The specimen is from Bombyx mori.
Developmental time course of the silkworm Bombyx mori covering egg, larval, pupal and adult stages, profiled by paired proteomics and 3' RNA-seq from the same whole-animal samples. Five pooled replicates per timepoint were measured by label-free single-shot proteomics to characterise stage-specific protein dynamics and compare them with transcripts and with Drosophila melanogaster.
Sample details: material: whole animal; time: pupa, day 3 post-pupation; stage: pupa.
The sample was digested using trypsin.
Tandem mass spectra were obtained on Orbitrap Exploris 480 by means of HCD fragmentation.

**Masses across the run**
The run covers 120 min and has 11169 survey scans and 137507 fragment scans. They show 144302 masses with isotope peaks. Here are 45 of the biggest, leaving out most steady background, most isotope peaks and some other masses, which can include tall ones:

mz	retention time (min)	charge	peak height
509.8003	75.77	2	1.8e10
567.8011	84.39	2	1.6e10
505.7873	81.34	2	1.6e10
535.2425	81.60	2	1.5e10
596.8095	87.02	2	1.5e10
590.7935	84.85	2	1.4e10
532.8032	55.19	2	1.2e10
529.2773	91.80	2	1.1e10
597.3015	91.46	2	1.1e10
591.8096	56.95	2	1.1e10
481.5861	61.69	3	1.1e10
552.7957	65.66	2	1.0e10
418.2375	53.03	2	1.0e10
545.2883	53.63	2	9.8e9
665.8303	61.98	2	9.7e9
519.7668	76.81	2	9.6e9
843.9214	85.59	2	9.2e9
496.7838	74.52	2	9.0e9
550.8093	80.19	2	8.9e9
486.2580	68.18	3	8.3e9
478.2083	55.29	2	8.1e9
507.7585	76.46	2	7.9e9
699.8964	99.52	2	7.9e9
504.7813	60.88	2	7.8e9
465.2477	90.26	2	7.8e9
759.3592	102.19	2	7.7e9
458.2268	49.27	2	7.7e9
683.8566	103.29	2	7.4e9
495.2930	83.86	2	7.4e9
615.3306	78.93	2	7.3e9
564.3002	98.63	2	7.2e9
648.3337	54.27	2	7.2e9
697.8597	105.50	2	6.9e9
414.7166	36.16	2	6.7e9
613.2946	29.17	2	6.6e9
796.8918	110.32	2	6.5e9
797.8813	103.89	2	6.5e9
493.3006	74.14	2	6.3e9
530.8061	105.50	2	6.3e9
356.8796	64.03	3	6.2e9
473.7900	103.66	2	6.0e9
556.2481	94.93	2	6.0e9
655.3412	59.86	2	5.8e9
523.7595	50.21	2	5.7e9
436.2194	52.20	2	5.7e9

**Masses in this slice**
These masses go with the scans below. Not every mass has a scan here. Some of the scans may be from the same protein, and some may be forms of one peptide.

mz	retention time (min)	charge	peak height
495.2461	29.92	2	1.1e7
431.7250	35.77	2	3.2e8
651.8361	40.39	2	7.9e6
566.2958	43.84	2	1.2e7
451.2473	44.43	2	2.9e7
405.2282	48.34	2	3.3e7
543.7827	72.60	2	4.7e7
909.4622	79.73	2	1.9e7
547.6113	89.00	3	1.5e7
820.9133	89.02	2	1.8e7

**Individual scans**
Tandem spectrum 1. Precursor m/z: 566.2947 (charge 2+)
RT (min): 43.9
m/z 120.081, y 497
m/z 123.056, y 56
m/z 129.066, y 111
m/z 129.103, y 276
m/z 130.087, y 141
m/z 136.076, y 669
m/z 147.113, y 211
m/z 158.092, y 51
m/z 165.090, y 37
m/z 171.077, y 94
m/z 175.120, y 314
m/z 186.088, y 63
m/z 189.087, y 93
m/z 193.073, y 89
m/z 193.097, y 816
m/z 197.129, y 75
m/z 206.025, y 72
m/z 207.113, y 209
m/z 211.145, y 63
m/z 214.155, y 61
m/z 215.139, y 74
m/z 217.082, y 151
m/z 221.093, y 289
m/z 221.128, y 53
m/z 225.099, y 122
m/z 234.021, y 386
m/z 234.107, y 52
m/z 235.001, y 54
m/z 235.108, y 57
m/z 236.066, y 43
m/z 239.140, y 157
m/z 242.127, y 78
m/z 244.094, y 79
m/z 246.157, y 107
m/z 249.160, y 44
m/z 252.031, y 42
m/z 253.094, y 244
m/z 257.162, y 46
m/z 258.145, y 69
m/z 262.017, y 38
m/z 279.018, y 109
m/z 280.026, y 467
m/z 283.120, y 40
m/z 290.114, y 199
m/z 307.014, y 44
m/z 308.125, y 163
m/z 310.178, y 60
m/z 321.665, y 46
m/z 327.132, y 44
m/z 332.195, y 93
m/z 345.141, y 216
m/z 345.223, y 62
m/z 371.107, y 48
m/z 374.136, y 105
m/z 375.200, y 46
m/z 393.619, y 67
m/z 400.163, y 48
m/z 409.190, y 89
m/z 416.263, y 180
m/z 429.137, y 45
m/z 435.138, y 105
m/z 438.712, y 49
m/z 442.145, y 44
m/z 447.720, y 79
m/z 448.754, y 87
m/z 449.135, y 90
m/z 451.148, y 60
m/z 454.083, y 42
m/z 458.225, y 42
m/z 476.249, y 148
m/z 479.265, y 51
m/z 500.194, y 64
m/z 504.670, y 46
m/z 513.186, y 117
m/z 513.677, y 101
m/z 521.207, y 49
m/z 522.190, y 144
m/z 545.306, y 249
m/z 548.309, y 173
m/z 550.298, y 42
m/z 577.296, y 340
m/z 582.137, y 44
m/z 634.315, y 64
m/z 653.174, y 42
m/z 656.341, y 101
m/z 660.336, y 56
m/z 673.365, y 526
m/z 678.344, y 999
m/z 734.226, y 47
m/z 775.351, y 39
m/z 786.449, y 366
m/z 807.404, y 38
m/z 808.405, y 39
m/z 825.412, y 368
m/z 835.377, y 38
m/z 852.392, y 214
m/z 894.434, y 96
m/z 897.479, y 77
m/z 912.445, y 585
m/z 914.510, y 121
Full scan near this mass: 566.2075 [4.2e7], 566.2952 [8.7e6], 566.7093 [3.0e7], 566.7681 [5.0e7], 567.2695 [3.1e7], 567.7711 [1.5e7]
Sequences that fit: {"TDQLQEAVAR via the M+1 peak": 0.99}
Assignments:
mz,ion
175.12,y1
246.16,y2
345.22,y3
416.26,y4
545.31,y5
673.37,y6
786.45,y7
914.51,y8
217.08,b2
345.14,b3
458.23,b4
158.09,y1-NH3
656.34,y6-NH3
897.48,y8-NH3
448.75,y8-H2O²⁺
327.13,b3-H2O
189.09,a2

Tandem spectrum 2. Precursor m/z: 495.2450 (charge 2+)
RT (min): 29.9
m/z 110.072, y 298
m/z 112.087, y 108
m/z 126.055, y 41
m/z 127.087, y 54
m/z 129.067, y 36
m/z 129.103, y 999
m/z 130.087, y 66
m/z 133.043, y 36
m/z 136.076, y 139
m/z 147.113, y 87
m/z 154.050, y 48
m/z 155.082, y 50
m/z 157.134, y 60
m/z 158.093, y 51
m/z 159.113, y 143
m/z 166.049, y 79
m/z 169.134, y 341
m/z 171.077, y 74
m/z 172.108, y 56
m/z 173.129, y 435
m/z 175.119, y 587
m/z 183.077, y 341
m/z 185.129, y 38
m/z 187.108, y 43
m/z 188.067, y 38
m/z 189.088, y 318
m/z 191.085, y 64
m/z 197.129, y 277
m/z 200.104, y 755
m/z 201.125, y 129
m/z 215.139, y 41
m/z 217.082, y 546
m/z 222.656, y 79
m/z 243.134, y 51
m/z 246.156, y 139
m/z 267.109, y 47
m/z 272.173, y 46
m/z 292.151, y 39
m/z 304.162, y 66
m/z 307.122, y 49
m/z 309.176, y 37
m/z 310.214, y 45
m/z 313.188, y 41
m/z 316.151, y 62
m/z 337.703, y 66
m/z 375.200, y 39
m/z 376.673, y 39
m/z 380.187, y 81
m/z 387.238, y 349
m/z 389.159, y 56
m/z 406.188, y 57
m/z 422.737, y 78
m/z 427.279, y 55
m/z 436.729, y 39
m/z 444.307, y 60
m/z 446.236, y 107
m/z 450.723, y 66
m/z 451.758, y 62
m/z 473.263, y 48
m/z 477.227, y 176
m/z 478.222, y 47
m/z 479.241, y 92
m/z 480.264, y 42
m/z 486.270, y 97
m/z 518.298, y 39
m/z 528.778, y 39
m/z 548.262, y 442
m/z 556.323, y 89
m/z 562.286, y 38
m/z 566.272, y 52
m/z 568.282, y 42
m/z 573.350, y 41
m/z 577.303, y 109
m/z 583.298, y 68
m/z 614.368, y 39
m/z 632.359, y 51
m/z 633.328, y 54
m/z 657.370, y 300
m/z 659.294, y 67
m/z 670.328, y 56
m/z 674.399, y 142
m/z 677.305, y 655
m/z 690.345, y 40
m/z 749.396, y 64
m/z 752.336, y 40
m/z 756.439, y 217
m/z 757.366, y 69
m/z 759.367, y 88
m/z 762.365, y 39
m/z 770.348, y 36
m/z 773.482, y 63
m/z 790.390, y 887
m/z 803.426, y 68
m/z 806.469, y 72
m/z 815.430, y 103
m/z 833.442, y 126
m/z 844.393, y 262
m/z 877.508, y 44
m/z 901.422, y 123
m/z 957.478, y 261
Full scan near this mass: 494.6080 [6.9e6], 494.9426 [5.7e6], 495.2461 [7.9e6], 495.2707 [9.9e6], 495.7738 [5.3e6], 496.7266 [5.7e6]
Sequences that fit: {"AQIEAAC[Carbamidomethyl]AR": 0.99}
Assignments:
mz,ion
175.12,y1
246.16,y2
406.19,y3
477.23,y4
548.26,y5
677.31,y6
790.39,y7
200.10,b2
313.19,b3
158.09,y1-NH3
389.16,y3-NH3
659.29,y6-H2O
901.42,y8-NH3
450.72,y8-H2O²⁺
183.08,b2-NH3
172.11,a2
112.09,R-NH3 immonium
133.04,C(cam) immonium

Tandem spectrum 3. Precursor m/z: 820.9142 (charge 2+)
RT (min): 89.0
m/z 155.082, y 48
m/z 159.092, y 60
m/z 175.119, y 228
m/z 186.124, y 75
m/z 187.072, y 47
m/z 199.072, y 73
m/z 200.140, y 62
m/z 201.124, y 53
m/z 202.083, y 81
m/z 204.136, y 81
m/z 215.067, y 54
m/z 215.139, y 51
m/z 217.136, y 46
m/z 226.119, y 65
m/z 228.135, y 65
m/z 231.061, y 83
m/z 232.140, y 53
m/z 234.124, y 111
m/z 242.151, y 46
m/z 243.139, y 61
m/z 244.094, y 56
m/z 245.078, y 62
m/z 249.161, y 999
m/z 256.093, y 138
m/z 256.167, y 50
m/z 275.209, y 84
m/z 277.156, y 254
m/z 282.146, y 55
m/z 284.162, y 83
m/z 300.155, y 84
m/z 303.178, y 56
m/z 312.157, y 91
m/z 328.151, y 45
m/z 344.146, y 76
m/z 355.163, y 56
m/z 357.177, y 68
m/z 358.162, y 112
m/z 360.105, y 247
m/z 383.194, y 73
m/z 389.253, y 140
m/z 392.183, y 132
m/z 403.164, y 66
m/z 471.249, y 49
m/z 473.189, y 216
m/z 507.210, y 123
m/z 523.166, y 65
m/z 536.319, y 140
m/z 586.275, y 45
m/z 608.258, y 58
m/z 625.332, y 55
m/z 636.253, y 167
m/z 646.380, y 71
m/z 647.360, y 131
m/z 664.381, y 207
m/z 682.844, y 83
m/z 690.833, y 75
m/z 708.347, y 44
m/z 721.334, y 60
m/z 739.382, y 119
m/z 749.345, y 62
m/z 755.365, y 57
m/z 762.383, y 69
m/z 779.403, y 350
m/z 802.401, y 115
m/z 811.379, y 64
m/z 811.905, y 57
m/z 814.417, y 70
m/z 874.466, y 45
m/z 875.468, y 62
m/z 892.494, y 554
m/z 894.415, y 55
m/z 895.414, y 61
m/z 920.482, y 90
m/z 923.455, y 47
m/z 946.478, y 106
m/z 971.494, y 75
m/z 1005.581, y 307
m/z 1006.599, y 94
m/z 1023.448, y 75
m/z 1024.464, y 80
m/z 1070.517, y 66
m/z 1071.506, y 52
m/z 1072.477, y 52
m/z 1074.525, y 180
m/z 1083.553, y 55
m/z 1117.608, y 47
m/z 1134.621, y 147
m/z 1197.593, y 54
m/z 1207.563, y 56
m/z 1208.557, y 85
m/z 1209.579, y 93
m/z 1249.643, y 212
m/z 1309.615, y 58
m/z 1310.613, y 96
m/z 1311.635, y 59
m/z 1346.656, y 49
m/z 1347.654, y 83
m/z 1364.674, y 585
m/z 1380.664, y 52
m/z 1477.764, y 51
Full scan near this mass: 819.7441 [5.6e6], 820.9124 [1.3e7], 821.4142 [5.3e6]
Sequences that fit: {"YLDDEILDQFNKK": 0.99}
Assignments:
mz,ion
275.21,y2
389.25,y3
536.32,y4
664.38,y5
779.40,y6
892.49,y7
1005.58,y8
1134.62,y9
1249.64,y10
625.33,y10²⁺
1364.67,y11
682.84,y11²⁺
1477.76,y12
739.38,y12²⁺
277.16,b2
392.18,b3
507.21,b4
636.25,b5
749.35,b6
647.36,y5-NH3
762.38,y6-NH3
875.47,y7-NH3
1117.61,y9-NH3
1346.66,y11-H2O
1347.65,y11-NH3
249.16,a2
608.26,a5
811.91,precursor-H2O²⁺
231.06,DD internal
244.09,DQ internal
245.08,DE internal
344.15,LDD internal
357.18,LDQ internal
358.16,DEI internal
360.11,DDE internal
471.25,DEIL internal
473.19,LDDE internal

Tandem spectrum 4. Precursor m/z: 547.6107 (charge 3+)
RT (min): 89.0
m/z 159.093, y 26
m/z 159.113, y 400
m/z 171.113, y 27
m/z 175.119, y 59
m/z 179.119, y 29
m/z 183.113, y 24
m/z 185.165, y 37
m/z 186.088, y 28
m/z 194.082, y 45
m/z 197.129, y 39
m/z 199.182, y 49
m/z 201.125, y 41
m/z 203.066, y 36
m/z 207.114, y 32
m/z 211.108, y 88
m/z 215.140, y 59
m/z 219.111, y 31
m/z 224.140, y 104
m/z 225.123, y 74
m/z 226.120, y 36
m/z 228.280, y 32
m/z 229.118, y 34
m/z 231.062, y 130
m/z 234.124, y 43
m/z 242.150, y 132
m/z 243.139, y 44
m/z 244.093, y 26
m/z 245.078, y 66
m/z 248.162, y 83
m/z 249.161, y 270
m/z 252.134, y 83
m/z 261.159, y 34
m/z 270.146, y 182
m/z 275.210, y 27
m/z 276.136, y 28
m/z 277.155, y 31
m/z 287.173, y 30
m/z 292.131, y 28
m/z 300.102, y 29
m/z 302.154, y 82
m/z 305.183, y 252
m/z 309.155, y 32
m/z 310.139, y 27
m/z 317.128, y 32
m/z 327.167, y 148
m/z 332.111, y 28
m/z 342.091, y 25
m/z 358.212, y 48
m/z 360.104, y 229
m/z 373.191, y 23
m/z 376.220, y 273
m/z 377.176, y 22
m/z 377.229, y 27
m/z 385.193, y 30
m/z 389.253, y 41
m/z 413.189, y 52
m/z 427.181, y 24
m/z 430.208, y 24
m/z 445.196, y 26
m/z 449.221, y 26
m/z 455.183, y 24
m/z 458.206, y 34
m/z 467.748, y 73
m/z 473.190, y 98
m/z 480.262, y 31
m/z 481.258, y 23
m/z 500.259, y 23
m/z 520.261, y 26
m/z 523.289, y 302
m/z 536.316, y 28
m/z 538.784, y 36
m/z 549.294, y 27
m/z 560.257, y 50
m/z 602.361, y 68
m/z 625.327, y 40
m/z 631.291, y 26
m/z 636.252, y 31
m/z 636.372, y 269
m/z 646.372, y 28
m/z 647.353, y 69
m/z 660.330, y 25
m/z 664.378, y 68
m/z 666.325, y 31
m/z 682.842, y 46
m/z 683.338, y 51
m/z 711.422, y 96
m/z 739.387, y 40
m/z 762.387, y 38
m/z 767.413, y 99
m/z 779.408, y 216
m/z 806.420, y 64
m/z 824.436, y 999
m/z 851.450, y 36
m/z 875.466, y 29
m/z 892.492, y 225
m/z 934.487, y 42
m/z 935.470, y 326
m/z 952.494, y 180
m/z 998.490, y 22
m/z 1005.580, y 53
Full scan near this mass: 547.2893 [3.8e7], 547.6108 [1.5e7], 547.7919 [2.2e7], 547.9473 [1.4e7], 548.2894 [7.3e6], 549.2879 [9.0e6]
Same neutral mass as scan 3, in a different charge state and at about the same time. Shared peaks include that scan's y4, y5, y6, y7, y8, y10²⁺, y11²⁺ and y12²⁺.
Sequences that fit: {"YLDDEILDQFNKK": 0.99}
Assignments:
mz,ion
275.21,y2
389.25,y3
536.32,y4
664.38,y5
779.41,y6
892.49,y7
1005.58,y8
625.33,y10²⁺
682.84,y11²⁺
739.39,y12²⁺
277.16,b2
636.25,b5
647.35,y5-NH3
762.39,y6-NH3
875.47,y7-NH3
249.16,a2
683.34,y11²⁺ 13C

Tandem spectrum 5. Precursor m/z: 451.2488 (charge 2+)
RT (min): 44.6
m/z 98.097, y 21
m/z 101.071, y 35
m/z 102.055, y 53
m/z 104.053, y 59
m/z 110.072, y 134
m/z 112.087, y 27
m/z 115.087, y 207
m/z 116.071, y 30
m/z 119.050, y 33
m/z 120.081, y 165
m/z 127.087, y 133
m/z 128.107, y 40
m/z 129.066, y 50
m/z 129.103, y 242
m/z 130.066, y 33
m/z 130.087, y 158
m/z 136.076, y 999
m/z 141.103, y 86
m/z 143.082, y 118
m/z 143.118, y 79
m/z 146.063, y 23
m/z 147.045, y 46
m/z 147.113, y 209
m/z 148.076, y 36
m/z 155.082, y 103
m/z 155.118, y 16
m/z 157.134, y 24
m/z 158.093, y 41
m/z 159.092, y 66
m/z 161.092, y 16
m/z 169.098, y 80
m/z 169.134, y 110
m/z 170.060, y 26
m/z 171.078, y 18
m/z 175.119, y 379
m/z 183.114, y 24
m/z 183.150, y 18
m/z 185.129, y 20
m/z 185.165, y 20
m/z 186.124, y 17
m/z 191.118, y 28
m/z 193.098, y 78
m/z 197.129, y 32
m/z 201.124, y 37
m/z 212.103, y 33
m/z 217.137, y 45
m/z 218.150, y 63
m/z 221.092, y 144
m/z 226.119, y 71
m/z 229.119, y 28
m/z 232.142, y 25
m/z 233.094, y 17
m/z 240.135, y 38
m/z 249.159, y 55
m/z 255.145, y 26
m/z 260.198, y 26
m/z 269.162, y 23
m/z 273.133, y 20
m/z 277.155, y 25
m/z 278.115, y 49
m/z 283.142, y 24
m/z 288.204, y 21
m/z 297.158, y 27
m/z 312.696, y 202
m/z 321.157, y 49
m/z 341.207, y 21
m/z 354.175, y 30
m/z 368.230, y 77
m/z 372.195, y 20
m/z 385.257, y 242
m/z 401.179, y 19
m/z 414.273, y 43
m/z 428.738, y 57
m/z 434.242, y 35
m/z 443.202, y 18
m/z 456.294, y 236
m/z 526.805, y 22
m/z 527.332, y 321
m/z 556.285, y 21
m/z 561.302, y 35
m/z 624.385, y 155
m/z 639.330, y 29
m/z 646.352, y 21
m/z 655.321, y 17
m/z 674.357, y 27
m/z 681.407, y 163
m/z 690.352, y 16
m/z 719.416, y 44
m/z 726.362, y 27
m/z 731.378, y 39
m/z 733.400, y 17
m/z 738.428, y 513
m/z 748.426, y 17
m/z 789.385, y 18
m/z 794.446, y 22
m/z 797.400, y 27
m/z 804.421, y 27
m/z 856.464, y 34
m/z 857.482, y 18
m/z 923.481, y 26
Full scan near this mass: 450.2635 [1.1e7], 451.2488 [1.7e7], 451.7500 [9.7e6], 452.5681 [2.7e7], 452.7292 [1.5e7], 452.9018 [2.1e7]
Sequences that fit: {"YGGPAAPLR": 0.99}
Assignments:
mz,ion
175.12,y1
288.20,y2
385.26,y3
456.29,y4
527.33,y5
624.39,y6
312.70,y6²⁺
681.41,y7
341.21,y7²⁺
738.43,y8
221.09,b2
278.12,b3
158.09,y1-NH3
368.23,y3-NH3
193.10,a2
115.09,AA-CO internal
127.09,GP-CO internal
141.10,PA-CO internal
143.08,AA internal
155.08,GP internal
169.10,PA internal
212.10,GGP internal
226.12,GPA internal
240.14,PAA internal
283.14,GGPA internal
297.16,GPAA internal
112.09,R-NH3 immonium
136.08,Y immonium

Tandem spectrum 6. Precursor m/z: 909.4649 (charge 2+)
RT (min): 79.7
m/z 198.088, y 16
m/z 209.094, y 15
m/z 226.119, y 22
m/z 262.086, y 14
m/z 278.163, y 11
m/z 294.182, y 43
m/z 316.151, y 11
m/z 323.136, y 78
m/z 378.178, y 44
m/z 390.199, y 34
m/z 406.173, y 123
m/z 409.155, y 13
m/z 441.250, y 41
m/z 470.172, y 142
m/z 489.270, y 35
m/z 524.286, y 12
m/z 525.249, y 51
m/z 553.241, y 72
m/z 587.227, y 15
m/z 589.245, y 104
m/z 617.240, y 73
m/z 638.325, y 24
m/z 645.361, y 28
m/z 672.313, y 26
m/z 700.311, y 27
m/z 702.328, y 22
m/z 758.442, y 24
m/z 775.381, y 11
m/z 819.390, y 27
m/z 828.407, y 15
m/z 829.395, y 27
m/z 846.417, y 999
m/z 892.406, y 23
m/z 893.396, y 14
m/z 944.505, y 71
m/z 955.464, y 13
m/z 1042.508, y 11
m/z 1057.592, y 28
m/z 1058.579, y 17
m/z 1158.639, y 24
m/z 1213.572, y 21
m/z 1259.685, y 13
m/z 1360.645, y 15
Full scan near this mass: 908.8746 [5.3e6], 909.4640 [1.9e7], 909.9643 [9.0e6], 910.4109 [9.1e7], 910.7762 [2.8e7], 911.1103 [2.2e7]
Sequences that fit: {"ISDENTTLGELGVVNEK": 0.90}
Assignments:
mz,ion
390.20,y3
489.27,y4
645.36,y6
758.44,y7
944.51,y9
1057.59,y10
1158.64,y11
1259.69,y12
316.15,b3

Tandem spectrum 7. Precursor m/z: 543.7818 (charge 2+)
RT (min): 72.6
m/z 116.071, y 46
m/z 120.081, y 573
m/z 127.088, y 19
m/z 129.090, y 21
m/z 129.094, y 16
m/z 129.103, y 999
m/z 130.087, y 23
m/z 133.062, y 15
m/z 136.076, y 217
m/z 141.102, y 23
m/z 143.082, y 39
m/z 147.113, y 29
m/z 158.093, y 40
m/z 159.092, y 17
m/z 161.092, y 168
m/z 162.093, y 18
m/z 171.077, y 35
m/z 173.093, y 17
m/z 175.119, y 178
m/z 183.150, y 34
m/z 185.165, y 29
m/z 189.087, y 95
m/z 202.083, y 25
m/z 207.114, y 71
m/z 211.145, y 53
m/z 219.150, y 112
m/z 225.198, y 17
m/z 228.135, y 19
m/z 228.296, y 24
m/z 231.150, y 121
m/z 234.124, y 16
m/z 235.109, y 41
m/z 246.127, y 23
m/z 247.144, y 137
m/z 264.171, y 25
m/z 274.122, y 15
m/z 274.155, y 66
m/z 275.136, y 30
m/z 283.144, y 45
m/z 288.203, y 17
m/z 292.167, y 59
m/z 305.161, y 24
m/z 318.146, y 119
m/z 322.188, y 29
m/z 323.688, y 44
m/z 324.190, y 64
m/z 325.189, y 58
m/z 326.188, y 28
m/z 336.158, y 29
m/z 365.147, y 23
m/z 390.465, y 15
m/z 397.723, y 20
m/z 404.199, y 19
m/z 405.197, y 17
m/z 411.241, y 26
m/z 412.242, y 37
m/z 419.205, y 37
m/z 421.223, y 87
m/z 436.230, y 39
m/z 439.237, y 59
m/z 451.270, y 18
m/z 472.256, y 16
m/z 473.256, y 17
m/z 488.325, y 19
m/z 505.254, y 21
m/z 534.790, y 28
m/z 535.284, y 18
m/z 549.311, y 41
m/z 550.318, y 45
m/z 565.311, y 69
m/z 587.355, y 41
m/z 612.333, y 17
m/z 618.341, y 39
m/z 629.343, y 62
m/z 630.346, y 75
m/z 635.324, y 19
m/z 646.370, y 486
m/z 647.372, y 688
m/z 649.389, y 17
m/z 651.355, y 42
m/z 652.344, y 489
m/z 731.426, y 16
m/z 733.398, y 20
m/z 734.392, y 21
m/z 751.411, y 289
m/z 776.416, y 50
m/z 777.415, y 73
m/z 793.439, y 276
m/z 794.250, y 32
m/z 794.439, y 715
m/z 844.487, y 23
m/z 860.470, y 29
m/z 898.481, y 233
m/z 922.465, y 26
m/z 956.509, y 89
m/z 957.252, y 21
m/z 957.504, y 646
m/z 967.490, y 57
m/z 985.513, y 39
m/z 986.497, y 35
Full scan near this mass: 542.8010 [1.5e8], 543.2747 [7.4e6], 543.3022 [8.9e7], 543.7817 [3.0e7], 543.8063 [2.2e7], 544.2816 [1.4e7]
Sequences that fit: {"TSFVSNYLR": 0.99}
Assignments:
mz,ion
175.12,y1
288.20,y2
451.27,y3
565.31,y4
652.34,y5
751.41,y6
898.48,y7
985.51,y8
189.09,b2
336.16,b3
158.09,y1-NH3
635.32,y5-NH3
733.40,y6-H2O
734.39,y6-NH3
171.08,b2-H2O
318.15,b3-H2O
161.09,a2
365.15,SNY internal
120.08,F immonium
136.08,Y immonium
Likely also present: KYFPLNFR, charge 2, m/z 542.80; its peaks: b2 292.17, y2 322.19, y3 436.23, b3 439.24, y5 646.37, y6 793.44, y7 956.51

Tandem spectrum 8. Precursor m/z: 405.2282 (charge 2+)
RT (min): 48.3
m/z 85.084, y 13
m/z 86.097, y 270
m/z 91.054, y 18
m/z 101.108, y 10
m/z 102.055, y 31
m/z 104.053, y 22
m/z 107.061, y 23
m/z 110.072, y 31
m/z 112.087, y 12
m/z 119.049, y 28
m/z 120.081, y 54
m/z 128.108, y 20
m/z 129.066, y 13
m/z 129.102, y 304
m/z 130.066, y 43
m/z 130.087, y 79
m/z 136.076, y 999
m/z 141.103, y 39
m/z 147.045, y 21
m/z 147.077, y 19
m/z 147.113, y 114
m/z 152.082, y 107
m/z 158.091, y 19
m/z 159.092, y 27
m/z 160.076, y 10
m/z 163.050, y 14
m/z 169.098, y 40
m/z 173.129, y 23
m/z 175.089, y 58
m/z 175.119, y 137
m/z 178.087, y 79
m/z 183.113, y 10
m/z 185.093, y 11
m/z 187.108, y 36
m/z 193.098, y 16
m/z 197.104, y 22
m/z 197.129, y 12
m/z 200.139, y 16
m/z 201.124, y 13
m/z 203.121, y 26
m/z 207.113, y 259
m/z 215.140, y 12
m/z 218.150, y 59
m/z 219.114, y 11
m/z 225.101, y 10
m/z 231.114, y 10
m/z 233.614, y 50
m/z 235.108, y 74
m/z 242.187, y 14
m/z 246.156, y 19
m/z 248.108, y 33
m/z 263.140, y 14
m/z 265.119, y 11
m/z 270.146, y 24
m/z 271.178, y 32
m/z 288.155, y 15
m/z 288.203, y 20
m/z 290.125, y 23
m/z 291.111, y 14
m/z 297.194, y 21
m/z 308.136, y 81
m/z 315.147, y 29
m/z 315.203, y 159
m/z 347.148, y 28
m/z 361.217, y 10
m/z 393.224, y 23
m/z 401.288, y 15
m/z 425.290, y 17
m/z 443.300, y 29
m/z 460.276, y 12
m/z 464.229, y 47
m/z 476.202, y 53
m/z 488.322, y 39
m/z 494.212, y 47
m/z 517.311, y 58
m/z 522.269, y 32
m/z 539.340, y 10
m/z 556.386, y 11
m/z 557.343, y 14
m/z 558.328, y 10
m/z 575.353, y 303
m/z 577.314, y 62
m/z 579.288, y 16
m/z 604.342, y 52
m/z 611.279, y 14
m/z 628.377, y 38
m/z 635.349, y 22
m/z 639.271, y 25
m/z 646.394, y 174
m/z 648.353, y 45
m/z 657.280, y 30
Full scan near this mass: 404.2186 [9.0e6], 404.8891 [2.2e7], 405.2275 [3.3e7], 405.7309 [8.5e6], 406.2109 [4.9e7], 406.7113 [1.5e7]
Sequences that fit: {"YASSLLR": 0.99}
Assignments:
mz,ion
175.12,y1
288.20,y2
401.29,y3
488.32,y4
575.35,y5
646.39,y6
235.11,b2
158.09,y1-NH3
271.18,y2-NH3
557.34,y5-H2O
558.33,y5-NH3
628.38,y6-H2O
207.11,a2
173.13,SL-CO internal
183.11,SL-H2O internal
201.12,SL internal
270.15,SSL-H2O internal
288.16,SSL internal
86.10,L/I immonium
112.09,R-NH3 immonium
136.08,Y immonium

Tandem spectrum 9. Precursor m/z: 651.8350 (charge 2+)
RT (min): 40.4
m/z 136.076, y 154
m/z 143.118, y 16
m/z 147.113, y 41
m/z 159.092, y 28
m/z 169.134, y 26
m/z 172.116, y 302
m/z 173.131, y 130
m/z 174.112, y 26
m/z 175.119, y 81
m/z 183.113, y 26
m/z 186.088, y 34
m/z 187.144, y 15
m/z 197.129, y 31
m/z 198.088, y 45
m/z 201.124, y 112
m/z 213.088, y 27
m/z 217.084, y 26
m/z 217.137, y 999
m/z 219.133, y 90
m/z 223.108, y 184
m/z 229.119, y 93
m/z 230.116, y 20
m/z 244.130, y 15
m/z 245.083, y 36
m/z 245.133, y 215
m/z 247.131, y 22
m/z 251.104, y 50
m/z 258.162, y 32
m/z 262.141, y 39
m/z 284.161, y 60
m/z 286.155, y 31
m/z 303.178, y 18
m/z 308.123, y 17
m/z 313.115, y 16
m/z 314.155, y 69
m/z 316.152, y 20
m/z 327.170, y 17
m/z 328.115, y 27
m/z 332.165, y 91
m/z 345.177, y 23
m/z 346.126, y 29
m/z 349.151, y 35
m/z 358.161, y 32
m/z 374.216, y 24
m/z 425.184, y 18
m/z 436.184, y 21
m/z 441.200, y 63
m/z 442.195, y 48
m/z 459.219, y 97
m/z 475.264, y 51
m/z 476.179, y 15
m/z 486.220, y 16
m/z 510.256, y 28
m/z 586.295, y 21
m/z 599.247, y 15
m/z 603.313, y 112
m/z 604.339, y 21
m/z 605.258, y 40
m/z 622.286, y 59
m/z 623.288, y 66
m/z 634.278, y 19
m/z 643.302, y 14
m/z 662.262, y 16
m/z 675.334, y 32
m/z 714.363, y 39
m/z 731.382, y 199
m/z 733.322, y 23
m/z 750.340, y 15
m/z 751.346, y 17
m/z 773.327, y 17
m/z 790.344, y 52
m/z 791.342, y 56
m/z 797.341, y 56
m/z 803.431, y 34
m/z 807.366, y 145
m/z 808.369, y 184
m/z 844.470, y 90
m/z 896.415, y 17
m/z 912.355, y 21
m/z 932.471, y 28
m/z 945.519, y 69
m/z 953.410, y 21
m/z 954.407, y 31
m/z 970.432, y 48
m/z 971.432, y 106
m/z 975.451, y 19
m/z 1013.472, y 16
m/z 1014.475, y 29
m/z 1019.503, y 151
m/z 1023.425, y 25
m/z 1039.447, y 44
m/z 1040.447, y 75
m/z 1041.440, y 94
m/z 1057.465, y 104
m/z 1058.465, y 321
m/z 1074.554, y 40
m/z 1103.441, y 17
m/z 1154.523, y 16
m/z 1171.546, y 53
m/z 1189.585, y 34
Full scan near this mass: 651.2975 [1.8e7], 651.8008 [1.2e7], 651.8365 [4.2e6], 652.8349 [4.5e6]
Sequences that fit: {"LDETIQQTAQR": 0.99}
Assignments:
mz,ion
175.12,y1
303.18,y2
374.22,y3
475.26,y4
731.38,y6
844.47,y7
945.52,y8
1074.55,y9
1189.59,y10
229.12,b2
358.16,b3
286.16,y2-NH3
586.30,y5-NH3
714.36,y6-NH3
441.20,b4-H2O
201.12,a2
Likely also present: VWSEKEEIER, charge 2, m/z 652.83; its peaks: y5 675.33, y6 803.43, y7 932.47, y8 1019.50

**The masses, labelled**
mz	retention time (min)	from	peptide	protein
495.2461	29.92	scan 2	AQIEAAC[Carbamidomethyl]AR	Ketosynthase family 3 (KS3) domain-containing protein (A0A8R2M228)
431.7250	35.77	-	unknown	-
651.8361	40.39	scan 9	LDETIQQTAQR	Ketosynthase family 3 (KS3) domain-containing protein (A0A8R2M228)
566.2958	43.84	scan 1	TDQLQEAVAR via the M+1 peak	Ketosynthase family 3 (KS3) domain-containing protein (A0A8R2M228)
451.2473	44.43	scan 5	YGGPAAPLR	Ketosynthase family 3 (KS3) domain-containing protein (A0A8R2M228)
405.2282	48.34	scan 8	YASSLLR	Ketosynthase family 3 (KS3) domain-containing protein (A0A8R2M228)
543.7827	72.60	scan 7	TSFVSNYLR	Ketosynthase family 3 (KS3) domain-containing protein (A0A8R2M228)
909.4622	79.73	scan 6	ISDENTTLGELGVVNEK	Ketosynthase family 3 (KS3) domain-containing protein (A0A8R2M228)
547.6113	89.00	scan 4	YLDDEILDQFNKK	Ketosynthase family 3 (KS3) domain-containing protein (A0A8R2M228)
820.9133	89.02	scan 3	YLDDEILDQFNKK	Ketosynthase family 3 (KS3) domain-containing protein (A0A8R2M228)

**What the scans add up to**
- Scans 1, 2, 3, 4, 5, 6, 7, 8 and 9: 8 peptides of Ketosynthase family 3 (KS3) domain-containing protein (A0A8R2M228). These scans cover residues 1930-1955, 2069-2086, 2145-2154, 2202-2210, 2217-2225 and 2277-2289 of its 2310 residues.